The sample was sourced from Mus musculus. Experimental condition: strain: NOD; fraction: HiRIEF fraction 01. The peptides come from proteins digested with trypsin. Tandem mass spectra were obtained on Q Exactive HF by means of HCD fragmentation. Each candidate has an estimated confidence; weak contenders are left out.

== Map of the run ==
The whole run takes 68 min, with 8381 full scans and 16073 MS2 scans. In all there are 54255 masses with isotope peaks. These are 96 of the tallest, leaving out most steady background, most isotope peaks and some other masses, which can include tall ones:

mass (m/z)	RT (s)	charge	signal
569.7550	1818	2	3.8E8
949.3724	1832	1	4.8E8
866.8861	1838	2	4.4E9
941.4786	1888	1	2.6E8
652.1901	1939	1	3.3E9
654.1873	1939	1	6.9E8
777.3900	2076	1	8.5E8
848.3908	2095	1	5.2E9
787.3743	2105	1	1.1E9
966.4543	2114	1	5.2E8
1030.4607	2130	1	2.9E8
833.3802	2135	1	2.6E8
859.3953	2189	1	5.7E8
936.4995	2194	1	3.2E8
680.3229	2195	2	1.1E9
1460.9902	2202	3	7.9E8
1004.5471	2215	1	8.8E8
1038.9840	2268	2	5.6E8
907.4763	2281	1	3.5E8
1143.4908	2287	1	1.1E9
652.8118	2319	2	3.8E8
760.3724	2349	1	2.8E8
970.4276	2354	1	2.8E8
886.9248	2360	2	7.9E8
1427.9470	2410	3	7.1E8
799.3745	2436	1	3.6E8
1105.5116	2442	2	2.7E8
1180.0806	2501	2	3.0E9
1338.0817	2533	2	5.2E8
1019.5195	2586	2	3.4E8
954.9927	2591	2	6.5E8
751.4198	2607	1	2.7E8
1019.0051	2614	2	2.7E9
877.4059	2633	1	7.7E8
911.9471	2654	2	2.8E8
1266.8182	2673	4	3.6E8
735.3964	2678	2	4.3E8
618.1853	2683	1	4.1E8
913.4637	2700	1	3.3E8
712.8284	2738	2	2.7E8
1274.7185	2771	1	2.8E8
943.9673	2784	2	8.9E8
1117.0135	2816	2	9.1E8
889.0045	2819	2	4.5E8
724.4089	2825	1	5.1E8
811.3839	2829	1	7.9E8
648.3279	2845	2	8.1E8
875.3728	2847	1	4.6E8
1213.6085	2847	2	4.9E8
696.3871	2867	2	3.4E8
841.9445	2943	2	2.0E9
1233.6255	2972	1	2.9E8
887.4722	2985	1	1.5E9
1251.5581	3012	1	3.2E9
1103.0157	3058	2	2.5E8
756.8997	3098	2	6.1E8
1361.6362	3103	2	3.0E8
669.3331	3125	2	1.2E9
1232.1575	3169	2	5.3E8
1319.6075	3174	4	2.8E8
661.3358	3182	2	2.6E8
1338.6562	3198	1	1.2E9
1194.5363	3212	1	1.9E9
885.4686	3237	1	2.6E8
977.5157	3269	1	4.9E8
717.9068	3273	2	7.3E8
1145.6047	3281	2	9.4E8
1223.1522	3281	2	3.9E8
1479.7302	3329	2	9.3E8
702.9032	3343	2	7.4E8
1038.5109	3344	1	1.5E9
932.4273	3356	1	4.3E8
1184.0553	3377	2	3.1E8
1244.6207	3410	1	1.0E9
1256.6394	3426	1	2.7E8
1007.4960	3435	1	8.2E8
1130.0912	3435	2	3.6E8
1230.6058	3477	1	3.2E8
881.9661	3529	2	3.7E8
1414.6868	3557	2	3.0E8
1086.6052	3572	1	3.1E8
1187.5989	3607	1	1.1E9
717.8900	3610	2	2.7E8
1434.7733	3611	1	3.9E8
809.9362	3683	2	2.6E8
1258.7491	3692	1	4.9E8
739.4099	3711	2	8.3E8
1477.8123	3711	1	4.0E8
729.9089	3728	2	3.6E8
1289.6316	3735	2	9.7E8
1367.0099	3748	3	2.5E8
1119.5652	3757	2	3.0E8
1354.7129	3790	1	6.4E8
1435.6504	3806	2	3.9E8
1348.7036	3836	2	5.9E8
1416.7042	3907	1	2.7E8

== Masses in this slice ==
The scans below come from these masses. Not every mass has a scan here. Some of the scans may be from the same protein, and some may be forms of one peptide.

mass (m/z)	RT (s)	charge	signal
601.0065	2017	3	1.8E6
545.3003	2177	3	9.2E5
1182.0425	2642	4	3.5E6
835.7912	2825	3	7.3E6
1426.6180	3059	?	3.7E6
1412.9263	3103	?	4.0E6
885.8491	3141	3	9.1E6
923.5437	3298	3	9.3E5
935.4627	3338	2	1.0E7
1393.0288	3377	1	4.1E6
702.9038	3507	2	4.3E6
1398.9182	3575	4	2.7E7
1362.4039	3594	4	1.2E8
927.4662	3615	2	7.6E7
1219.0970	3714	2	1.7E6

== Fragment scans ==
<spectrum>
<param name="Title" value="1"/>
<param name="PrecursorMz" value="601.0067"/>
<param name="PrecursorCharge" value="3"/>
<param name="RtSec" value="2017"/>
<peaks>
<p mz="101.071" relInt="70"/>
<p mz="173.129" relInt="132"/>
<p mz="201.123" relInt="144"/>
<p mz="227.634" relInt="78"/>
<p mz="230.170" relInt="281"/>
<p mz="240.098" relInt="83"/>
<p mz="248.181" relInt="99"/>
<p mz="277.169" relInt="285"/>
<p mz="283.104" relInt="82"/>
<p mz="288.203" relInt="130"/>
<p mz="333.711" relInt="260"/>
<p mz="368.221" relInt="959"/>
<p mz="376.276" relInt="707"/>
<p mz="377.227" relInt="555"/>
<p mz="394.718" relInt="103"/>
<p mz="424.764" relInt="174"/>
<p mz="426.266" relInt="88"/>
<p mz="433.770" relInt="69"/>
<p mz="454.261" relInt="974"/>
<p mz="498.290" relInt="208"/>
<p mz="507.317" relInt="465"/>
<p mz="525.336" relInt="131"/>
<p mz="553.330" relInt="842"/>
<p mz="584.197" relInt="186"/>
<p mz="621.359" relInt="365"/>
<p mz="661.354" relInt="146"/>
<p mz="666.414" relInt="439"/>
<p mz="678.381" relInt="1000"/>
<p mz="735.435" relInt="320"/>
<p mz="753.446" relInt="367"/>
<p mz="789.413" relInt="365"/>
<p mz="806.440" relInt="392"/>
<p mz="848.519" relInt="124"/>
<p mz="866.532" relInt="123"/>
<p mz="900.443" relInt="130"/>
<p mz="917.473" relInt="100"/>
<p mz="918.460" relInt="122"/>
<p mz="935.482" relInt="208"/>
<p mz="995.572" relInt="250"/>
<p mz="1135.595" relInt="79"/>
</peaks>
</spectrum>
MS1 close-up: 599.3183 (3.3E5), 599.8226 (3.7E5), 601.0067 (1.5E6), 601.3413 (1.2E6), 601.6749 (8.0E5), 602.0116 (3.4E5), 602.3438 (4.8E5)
Identified fragments: Imm-Q 101.071, int. LS-CO 173.129, int. LS 201.123, b2++ 227.634, tag ion 230.170, b3++ 277.169, b4++ 333.711, b5-H2O++ 368.221, y1 376.276, b5++ 377.227, b6-H2O++ 424.764, a2 426.266, b6++ 433.770, b2 454.261, b7++ 498.290, y2 507.317, a3 525.336, b3 553.330, y3 621.359, y4-NH3 661.354, b4 666.414, y4 678.381, b5-H2O 735.435, b5 753.446, y5-NH3 789.413, y5 806.440, b6-H2O 848.519, b6 866.532, y6-H2O 917.473, y6-NH3 918.460, y6 935.482, b7 995.572, y8 1135.595
Best candidate: (+229.16)-SHVLSLEQGNMK(+229.16) (confidence 0.99)
Protein: Pregnancy zone protein (Pzp, Q61838)

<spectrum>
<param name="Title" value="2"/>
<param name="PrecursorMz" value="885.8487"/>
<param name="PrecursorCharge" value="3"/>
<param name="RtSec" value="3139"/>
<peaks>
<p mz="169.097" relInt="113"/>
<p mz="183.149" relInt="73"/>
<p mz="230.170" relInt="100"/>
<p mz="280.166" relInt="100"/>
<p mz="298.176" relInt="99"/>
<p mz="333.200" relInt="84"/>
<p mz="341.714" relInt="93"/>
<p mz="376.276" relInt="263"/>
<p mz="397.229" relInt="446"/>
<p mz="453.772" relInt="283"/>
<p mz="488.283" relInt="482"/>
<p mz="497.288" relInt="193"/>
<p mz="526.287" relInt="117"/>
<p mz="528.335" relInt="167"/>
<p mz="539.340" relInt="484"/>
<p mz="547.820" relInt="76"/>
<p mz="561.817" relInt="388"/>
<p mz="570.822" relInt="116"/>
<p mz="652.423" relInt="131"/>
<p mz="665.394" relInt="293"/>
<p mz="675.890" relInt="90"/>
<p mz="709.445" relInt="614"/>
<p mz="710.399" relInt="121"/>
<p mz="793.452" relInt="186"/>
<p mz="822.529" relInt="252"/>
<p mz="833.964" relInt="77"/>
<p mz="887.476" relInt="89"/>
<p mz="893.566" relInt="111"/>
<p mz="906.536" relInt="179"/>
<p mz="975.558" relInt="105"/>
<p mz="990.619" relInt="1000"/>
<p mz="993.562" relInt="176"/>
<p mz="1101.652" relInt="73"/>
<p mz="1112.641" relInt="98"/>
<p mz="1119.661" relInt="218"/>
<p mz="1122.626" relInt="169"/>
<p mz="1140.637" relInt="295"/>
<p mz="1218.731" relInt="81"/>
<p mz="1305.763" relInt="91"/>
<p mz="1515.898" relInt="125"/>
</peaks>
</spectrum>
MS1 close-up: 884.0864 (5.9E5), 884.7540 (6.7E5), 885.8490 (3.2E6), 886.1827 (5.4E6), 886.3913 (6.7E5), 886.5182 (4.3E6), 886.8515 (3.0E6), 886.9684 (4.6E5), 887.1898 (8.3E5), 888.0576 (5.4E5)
Identified fragments: int. PA 169.097, tag ion 230.170, int. PLS-H2O 280.166, int. PLS 298.176, b5++ 333.200, y1 376.276, b6++ 397.229, b7++ 453.772, b8-H2O++ 488.283, b8++ 497.288, int. PLSVE 526.287, b4 528.335, y2 539.340, b9-H2O++ 561.817, b9++ 570.822, y3 652.423, b5 665.394, b11++ 675.890, y4 709.445, b12-H2O++ 710.399, b6 793.452, y5 822.529, y6 893.566, b7 906.536, b8-H2O 975.558, y7 990.619, b8 993.562, y8-H2O 1101.652, y18-NH3++ 1112.641, y8 1119.661, b9-H2O 1122.626, b9 1140.637, y9 1218.731, y10 1305.763, y12 1515.898
Best candidate: (+229.16)-AGGLHQLSFPLSVEPALGIYK(+229.16) (confidence 0.99)
Protein: Pregnancy zone protein (Pzp, Q61838)

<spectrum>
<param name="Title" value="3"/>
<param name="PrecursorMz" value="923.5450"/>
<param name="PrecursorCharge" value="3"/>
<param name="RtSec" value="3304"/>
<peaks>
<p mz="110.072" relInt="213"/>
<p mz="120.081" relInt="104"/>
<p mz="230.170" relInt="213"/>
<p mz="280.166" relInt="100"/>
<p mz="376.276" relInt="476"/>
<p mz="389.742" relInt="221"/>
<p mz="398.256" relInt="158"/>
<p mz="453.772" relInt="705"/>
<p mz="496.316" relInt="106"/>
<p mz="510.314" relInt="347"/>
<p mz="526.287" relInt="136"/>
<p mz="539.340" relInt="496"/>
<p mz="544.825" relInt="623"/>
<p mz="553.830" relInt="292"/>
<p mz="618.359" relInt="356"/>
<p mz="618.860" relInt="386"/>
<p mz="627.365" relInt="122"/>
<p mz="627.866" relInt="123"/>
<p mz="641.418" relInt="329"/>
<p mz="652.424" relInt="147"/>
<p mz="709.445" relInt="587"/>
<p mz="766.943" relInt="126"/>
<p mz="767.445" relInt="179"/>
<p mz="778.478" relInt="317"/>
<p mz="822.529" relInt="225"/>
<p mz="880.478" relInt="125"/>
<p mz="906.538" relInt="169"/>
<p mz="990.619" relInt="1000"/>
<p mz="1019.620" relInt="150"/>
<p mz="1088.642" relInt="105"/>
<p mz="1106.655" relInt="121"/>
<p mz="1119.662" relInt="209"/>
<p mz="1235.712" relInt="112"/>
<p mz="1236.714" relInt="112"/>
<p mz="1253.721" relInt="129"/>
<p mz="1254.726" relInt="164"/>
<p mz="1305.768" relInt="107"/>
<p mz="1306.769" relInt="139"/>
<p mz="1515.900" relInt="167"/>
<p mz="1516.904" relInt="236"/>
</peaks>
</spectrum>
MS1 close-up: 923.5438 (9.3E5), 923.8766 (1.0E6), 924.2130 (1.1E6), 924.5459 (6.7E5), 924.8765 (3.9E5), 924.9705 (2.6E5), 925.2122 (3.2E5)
Relative to scan 2, the neutral mass is about 113.09 Da heavier. The peaks in common include scan 2's y2, y3, y4, y5, y7, y8, y10 and y12. Shifted by that mass, divided by the ion's charge: that scan's b4 to 641.418 (b5 here), b5 to 778.478 (b6 here), b5++ to 389.742 (b6++ here), b6 to 906.538 (b7 here), b6++ to 453.772 (b7++ here).
Identified fragments: Imm-H 110.072, Imm-F 120.081, tag ion 230.170, y1 376.276, b6++ 389.742, b7++ 453.772, b8++ 510.314, int. PLSVE 526.287, y2 539.340, b9-H2O++ 544.825, b9++ 553.830, b10-H2O++ 618.359, b10-H2O++ M+1 618.860, b10++ 627.365, b10++ M+1 627.866, b5 641.418, y3 652.424, y4 709.445, b13-H2O++ 766.943, b13-H2O++ M+1 767.445, b6 778.478, y5 822.529, b7 906.538, y7 990.619, b8 1019.620, b9-H2O 1088.642, b9 1106.655, y8 1119.662, b10-H2O 1235.712, b10-H2O M+1 1236.714, b10 1253.721, b10 M+1 1254.726, y10 1305.768, y10 M+1 1306.769, y12 1515.900, y12 M+1 1516.904
Best candidate: (+229.16)-LAGGLHQLSFPLSVEPALGIYK(+229.16) (confidence 0.99)
Protein: Pregnancy zone protein (Pzp, Q61838)

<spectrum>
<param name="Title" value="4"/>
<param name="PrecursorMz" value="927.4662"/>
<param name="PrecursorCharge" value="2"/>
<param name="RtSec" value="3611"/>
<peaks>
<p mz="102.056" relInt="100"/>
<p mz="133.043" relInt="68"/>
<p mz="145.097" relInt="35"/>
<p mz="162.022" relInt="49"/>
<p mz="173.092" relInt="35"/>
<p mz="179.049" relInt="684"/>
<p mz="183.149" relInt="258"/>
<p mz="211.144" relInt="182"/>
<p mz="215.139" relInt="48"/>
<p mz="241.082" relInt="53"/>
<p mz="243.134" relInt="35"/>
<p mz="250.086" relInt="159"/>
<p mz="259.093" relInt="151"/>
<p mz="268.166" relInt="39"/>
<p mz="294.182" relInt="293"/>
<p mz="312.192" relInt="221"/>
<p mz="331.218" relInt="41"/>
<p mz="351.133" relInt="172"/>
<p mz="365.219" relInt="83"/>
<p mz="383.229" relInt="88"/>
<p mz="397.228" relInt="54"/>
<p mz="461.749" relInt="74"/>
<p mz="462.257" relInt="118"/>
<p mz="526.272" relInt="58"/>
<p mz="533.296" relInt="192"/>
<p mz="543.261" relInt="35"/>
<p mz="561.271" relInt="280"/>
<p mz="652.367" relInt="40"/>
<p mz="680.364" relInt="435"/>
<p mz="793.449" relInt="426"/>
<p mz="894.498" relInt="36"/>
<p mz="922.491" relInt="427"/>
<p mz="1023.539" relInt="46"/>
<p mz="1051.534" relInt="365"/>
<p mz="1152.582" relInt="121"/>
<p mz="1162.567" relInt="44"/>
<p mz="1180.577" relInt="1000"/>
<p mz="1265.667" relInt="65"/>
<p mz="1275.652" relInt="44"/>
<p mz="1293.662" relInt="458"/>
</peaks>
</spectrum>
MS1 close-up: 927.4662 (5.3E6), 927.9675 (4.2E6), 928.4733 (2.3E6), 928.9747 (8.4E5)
Identified fragments: Imm-E 102.056, Imm-C(cam) 133.043, int. TA-CO 145.097, int. TA 173.092, y1 179.049, int. LP-CO 183.149, int. LP 211.144, int. IT 215.139, int. EE-H2O 241.082, int. LE 243.134, y2 250.086, int. EE 259.093, int. PIT-H2O 294.182, int. PIT 312.192, b1 331.218, y3 351.133, int. PITA 383.229, b2 462.257, b3 533.296, y5-H2O 543.261, y5 561.271, a4 652.367, b4 680.364, b5 793.449, a6 894.498, b6 922.491, a7 1023.539, b7 1051.534, a8 1152.582, b8-H2O 1162.567, b8 1180.577, a9 1265.667, b9-H2O 1275.652, b9 1293.662
Best candidate: (+229.16)-TMAFLEEELPITAC(+57.02) (confidence 0.99)
Protein: Pregnancy zone protein (Pzp, Q61838)

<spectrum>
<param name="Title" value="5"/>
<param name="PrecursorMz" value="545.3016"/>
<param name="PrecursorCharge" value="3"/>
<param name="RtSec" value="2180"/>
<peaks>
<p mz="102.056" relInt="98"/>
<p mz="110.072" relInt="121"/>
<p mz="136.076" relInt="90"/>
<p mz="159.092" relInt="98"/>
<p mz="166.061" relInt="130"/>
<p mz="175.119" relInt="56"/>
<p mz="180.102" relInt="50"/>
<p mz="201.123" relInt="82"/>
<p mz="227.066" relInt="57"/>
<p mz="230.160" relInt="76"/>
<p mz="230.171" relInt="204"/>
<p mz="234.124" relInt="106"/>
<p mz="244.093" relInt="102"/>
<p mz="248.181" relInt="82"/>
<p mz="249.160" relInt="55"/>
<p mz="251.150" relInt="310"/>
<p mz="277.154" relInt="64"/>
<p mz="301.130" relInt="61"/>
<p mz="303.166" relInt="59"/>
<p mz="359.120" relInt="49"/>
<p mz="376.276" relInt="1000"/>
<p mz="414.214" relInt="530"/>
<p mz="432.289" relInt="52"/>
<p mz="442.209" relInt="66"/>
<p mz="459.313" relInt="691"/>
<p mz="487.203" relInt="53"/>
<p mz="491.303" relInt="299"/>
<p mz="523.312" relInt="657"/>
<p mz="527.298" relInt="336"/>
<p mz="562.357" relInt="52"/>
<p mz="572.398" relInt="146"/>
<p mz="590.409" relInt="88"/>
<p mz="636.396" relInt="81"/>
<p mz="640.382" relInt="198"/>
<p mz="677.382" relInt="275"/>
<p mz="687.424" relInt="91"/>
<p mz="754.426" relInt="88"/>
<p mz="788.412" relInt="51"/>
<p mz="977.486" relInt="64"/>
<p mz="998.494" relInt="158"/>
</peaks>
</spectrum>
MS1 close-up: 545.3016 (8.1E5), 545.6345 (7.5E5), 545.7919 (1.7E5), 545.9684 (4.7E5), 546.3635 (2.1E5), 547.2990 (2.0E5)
Identified fragments: Imm-E 102.056, Imm-H 110.072, Imm-Y 136.076, tag ion 230.171, int. NE 244.093, int. YL-CO 249.160, b2 251.150, int. YL 277.154, int. HY 301.130, int. NED 359.120, y1 376.276, b3 414.214, y2-CH4SO 459.313, y2 523.312, b4 527.298, y3-CH4SO 572.398, y3 636.396, b5 640.382, y4-CH4SO 687.424, b6 754.426, y6-NH3 977.486, b8 998.494
Best candidate: IHYLLNEDIM(+15.99)K(+229.16) (confidence 0.99)
Protein: Pregnancy zone protein (Pzp, Q61838)

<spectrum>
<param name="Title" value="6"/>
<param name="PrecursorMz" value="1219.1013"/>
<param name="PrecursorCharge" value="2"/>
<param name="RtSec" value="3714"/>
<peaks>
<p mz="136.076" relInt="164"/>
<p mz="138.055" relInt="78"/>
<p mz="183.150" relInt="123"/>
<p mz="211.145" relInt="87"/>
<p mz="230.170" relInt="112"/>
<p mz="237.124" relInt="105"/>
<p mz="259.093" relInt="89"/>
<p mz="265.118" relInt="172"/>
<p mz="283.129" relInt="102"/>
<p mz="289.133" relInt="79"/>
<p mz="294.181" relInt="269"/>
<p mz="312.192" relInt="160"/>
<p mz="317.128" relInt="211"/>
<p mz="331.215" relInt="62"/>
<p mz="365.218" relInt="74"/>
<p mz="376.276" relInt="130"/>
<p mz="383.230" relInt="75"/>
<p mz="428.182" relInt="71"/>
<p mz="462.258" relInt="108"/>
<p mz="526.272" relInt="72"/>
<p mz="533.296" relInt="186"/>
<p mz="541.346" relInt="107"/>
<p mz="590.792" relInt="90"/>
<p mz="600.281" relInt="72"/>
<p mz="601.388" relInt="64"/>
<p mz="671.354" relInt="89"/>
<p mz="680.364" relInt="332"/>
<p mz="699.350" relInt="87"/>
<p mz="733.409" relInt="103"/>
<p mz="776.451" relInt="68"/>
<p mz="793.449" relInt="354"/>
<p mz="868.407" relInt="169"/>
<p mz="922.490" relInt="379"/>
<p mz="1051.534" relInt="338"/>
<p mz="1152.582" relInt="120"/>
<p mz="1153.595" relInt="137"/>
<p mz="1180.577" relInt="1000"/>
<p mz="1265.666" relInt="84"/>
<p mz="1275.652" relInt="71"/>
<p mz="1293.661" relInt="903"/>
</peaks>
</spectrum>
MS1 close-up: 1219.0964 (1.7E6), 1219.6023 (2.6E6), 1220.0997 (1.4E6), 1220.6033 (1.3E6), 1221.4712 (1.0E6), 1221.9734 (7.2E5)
Relative to scan 4, this peptide measures about 583.27 Da heavier. The peaks in common include that scan's b2, b3, b4, b5, b6, b7, b8 and b9.
Identified fragments: Imm-Y 136.076, int. LP-CO 183.150, int. LP 211.145, tag ion 230.170, int. EE 259.093, y2-H2O 265.118, y2 283.129, int. PIT-H2O 294.181, int. PIT 312.192, int. C(+57.02)GV 317.128, b1 331.215, int. PITA 383.230, y3-H2O 428.182, b2 462.258, b3 533.296, int. PITAC(+57.02)G 600.281, b4 680.364, b5 793.449, b6 922.490, b7 1051.534, a8 1152.582, a8 M+1 1153.595, b8 1180.577, a9 1265.666, b9-H2O 1275.652, b9 1293.661
Best candidate: (+229.16)-TMAFLEEELPITAC(+57.02)GVYTY (confidence 0.99)
Protein: Pregnancy zone protein (Pzp, Q61838)

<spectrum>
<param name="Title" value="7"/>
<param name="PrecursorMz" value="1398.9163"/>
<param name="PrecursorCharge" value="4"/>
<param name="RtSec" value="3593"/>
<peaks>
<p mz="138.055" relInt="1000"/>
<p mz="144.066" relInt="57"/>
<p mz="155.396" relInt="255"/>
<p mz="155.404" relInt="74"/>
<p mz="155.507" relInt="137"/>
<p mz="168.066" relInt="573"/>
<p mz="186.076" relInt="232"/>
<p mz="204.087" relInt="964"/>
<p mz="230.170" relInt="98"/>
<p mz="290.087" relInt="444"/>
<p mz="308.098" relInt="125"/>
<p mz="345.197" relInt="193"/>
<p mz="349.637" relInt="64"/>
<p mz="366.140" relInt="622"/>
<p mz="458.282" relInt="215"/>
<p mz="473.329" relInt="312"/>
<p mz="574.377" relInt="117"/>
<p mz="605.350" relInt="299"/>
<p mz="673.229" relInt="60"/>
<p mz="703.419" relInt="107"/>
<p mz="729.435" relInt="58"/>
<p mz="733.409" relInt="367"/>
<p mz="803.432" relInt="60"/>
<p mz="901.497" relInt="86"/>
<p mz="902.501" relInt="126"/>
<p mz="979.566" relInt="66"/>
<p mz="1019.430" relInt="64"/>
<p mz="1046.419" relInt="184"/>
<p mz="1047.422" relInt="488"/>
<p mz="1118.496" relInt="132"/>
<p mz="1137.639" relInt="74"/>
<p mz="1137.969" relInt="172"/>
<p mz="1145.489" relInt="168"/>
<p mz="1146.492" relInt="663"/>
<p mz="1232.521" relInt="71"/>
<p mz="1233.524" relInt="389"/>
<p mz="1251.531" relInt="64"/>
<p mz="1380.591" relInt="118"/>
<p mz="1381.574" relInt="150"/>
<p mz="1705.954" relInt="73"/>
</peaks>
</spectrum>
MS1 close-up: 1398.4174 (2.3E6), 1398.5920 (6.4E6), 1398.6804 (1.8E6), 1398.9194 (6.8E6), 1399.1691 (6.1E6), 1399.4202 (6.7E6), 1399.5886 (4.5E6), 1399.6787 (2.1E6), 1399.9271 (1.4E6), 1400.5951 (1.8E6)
Identified fragments: -
Best candidate: unknown

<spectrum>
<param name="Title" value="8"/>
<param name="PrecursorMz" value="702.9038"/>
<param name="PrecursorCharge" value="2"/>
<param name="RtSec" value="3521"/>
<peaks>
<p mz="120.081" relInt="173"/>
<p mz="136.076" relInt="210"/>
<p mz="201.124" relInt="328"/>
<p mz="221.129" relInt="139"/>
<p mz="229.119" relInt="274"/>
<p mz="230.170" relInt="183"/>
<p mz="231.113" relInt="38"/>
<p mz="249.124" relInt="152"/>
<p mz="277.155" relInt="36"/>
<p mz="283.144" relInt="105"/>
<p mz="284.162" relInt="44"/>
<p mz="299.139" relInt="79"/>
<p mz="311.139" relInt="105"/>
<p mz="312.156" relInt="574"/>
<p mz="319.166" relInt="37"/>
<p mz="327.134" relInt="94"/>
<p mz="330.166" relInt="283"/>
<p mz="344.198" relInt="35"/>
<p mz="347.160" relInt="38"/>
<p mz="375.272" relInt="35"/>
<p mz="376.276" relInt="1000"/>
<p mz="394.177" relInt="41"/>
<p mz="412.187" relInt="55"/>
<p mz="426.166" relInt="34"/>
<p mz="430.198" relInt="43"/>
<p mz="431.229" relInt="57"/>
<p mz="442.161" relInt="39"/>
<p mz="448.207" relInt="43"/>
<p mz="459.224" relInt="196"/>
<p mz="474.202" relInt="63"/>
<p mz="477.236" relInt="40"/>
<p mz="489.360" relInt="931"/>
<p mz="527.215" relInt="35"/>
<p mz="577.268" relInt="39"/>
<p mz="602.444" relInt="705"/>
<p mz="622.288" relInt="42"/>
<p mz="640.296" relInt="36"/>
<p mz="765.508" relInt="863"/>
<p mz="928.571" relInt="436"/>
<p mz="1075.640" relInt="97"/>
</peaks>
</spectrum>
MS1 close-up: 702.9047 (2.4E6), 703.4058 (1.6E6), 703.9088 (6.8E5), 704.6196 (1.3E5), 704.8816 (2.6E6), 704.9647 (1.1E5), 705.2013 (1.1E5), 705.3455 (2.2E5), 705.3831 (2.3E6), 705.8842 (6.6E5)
Identified fragments: Imm-F 120.081, Imm-Y 136.076, a2 201.124, int. TF-CO 221.129, b2 229.119, tag ion 230.170, int. TF-H2O 231.113, int. TF 249.124, int. YL 277.155, int. FY-CO 283.144, int. YY-CO 299.139, int. FY 311.139, b3-H2O 312.156, int. YY 327.134, b3 330.166, y1 376.276, int. TFY-H2O 394.177, int. TFY 412.187, b4-H2O 459.224, int. FYY 474.202, b4 477.236, y2 489.360, y3 602.444, b5-H2O 622.288, b5 640.296, y4 765.508, y5 928.571, y6 1075.640
Best candidate: DLTFYYLIK(+229.16) (confidence 0.99)
Protein: Pregnancy zone protein (Pzp, Q61838)

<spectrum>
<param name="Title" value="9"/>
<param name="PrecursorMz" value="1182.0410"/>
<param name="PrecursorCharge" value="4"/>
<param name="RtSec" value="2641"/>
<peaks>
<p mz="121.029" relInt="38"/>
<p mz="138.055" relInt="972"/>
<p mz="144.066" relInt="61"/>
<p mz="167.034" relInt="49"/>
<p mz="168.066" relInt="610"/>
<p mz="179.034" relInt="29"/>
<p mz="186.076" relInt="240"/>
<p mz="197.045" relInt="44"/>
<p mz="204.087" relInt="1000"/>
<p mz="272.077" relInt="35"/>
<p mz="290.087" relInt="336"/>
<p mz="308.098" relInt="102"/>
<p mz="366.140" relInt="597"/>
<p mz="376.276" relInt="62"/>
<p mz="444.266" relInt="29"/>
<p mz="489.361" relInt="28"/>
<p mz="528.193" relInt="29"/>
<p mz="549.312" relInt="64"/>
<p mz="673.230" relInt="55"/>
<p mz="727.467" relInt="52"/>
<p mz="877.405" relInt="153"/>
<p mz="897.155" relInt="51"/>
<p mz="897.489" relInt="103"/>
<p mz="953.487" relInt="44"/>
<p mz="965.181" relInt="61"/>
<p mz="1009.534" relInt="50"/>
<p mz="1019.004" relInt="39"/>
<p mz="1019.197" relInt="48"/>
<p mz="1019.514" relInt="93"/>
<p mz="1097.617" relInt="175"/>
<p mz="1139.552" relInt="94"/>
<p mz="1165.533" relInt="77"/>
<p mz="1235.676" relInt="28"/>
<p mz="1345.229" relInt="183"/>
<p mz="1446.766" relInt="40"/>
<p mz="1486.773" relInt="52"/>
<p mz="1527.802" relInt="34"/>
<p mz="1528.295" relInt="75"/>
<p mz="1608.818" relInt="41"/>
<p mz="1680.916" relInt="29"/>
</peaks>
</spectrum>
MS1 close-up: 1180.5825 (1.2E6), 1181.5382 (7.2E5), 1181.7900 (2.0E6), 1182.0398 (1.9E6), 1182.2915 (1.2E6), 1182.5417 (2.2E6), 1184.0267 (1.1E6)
Identified fragments: -
Best candidate: unassigned

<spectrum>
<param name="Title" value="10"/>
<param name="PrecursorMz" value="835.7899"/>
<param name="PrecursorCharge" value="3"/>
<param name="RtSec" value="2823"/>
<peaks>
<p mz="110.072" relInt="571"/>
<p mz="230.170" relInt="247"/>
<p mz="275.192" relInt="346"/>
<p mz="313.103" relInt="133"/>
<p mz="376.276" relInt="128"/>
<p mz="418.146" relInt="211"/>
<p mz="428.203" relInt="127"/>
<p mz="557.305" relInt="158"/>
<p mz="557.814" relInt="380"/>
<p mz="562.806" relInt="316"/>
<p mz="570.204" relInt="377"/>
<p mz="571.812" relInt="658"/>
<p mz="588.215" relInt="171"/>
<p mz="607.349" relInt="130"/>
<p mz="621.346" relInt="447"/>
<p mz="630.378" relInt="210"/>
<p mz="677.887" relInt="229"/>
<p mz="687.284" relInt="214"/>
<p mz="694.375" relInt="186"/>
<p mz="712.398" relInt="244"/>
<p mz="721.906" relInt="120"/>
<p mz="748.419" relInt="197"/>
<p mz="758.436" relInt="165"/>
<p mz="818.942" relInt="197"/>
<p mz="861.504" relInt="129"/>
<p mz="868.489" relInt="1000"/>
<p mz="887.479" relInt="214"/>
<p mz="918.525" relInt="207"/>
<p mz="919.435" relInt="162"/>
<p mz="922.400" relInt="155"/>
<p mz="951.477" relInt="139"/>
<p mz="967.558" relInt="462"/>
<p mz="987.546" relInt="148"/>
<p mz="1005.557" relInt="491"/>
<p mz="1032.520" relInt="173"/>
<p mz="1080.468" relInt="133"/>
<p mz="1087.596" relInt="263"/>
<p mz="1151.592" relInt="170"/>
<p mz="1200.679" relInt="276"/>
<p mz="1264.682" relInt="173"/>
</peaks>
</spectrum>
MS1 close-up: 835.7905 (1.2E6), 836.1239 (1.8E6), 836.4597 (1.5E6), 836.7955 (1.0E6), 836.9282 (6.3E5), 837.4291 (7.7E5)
Identified fragments: Imm-H 110.072, tag ion 230.170, y1 376.276, b9-H2O++ 562.806, b9++ 571.812, b10++ 621.346, y4-CH4SO 630.378, b11++ 677.887, y4 694.375, b12-H2O++ 712.398, b5 748.419, y5-CH4SO 758.436, b6 861.504, y6-CH4SO 887.479, b7 918.525, y6 951.477, b8-H2O 987.546, b8 1005.557, y8-CH4SO 1087.596, y8 1151.592, y9-CH4SO 1200.679, y9 1264.682
Best candidate: (+229.16)-GSIFNLGSHVLSLEQGNM(+15.99)K(+229.16) (confidence 0.99)
Protein: Pregnancy zone protein (Pzp, Q61838)

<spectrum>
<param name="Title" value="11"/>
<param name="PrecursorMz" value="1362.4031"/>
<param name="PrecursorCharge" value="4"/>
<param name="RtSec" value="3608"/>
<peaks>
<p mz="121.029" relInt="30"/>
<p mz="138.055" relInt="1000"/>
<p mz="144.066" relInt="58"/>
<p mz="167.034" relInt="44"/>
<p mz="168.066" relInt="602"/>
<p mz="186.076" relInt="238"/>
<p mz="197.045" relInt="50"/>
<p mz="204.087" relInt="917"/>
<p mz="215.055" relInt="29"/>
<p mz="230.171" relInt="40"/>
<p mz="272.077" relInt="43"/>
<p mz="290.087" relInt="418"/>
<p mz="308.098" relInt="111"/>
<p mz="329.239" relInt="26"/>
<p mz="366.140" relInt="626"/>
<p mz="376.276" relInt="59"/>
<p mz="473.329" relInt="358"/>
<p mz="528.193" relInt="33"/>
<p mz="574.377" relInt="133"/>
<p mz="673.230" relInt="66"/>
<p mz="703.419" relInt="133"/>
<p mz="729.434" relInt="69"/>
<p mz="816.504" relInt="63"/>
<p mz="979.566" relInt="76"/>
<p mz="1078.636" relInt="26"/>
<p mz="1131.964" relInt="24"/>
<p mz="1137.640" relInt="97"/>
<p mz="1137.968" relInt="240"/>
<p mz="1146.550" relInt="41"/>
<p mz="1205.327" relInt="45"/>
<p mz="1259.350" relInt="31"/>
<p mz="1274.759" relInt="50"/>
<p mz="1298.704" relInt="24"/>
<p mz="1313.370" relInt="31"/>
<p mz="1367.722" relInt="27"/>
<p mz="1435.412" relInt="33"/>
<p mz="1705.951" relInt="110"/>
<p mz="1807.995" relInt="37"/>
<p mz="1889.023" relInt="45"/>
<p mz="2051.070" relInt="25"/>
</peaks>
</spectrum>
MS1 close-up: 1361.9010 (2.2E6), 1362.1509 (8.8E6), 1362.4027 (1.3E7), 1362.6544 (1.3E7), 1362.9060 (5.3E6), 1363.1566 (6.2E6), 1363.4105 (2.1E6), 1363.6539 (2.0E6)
Identified fragments: ox HexNAc fragment 138.055, ox HexNAc fragment 144.066, ox HexNAc-2H2O 168.066, ox HexNAc-H2O 186.076, ox HexNAc 204.087, tag ion 230.171, ox NeuGc-H2O 290.087, ox NeuGc 308.098, b1 329.239, ox HexHexNAc 366.140, y1 376.276, y2 473.329, ox Hex2HexNAc 528.193, y3 574.377, y4 703.419, b5 729.434, y5 816.504, y6 979.566, y7 1078.636, Y1+++ 1137.640, Y1+++ M+1 1137.968, Y2+++ 1205.327, Y3+++ 1259.350, y9 1274.759, Y4+++ 1313.370, Y1++ 1705.951
Best candidate: (+229.16)-VVSVDISFRPLN(+2236.76)ETFPVVYIETPK(+229.16) with an M+2 precursor (confidence 0.90)
Protein: Pregnancy zone protein (Pzp, Q61838)

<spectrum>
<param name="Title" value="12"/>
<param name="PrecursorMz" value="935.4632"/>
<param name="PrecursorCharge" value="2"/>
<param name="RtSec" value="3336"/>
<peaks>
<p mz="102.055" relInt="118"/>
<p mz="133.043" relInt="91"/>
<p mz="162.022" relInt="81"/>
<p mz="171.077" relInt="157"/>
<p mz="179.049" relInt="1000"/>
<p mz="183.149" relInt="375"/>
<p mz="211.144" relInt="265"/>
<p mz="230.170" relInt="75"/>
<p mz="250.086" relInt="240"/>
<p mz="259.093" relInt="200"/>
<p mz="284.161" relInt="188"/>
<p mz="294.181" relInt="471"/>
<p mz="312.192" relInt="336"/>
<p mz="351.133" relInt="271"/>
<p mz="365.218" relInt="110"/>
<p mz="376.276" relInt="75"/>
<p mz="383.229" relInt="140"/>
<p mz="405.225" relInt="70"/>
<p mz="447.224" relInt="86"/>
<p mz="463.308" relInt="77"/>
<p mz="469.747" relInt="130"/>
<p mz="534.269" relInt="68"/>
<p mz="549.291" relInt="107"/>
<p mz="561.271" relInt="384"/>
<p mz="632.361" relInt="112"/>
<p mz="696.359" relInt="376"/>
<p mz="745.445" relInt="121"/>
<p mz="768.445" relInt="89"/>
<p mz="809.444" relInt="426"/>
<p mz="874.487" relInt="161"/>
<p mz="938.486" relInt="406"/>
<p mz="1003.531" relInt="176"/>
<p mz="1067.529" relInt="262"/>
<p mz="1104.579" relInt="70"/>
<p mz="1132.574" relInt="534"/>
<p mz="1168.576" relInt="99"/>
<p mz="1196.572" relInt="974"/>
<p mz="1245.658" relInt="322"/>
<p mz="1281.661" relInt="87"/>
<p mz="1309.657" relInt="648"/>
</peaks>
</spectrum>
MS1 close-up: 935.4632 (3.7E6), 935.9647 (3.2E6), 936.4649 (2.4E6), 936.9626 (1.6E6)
Compared with scan 4, the neutral mass is about 15.99 Da heavier. The peaks in common include that scan's y1, y2, y3 and y5. Shifted by that mass: scan 4's b3 to 549.291, b4 to 696.359, b5 to 809.444, b6 to 938.486, b7 to 1067.529.
Identified fragments: Imm-E 102.055, Imm-C(cam) 133.043, y1 179.049, int. LP-CO 183.149, int. LP 211.144, tag ion 230.170, y2 250.086, int. EE 259.093, int. PIT-H2O 294.181, int. PIT 312.192, y3 351.133, int. PITA 383.229, b3 549.291, y5 561.271, b4-CH4SO 632.361, b4 696.359, b5-CH4SO 745.445, b5 809.444, b6-CH4SO 874.487, b6 938.486, b7-CH4SO 1003.531, b7 1067.529, b8-CH4SO 1132.574, a8 1168.576, b8 1196.572, b9-CH4SO 1245.658, a9 1281.661, b9 1309.657
Best candidate: (+229.16)-TM(+15.99)AFLEEELPITAC(+57.02) (confidence 0.99)
Protein: Pregnancy zone protein (Pzp, Q61838)

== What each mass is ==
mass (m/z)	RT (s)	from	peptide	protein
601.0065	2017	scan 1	(+229.16)-SHVLSLEQGNMK(+229.16)	Pzp
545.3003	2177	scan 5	IHYLLNEDIM(+15.99)K(+229.16)	Pzp
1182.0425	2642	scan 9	not assigned	-
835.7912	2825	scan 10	(+229.16)-GSIFNLGSHVLSLEQGNM(+15.99)K(+229.16)	Pzp
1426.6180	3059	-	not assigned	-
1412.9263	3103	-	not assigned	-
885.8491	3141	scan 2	(+229.16)-AGGLHQLSFPLSVEPALGIYK(+229.16)	Pzp
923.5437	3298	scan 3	(+229.16)-LAGGLHQLSFPLSVEPALGIYK(+229.16)	Pzp
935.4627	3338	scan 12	(+229.16)-TM(+15.99)AFLEEELPITAC(+57.02)	Pzp
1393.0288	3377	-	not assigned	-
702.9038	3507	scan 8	DLTFYYLIK(+229.16)	Pzp
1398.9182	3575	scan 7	not assigned	-
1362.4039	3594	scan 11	(+229.16)-VVSVDISFRPLN(+2236.76)ETFPVVYIETPK(+229.16) with an M+2 precursor	Pzp
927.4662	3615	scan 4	(+229.16)-TMAFLEEELPITAC(+57.02)	Pzp
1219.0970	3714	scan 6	(+229.16)-TMAFLEEELPITAC(+57.02)GVYTY	Pzp

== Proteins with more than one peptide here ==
- Scans 1, 2, 3, 4, 5, 6, 8, 10, 11 and 12: 9 peptides of Pregnancy zone protein (Pzp, Q61838). These scans cover residues 146-169, 181-202, 236-254, 477-487, 491-499 and 502-520 of its 1495 residues.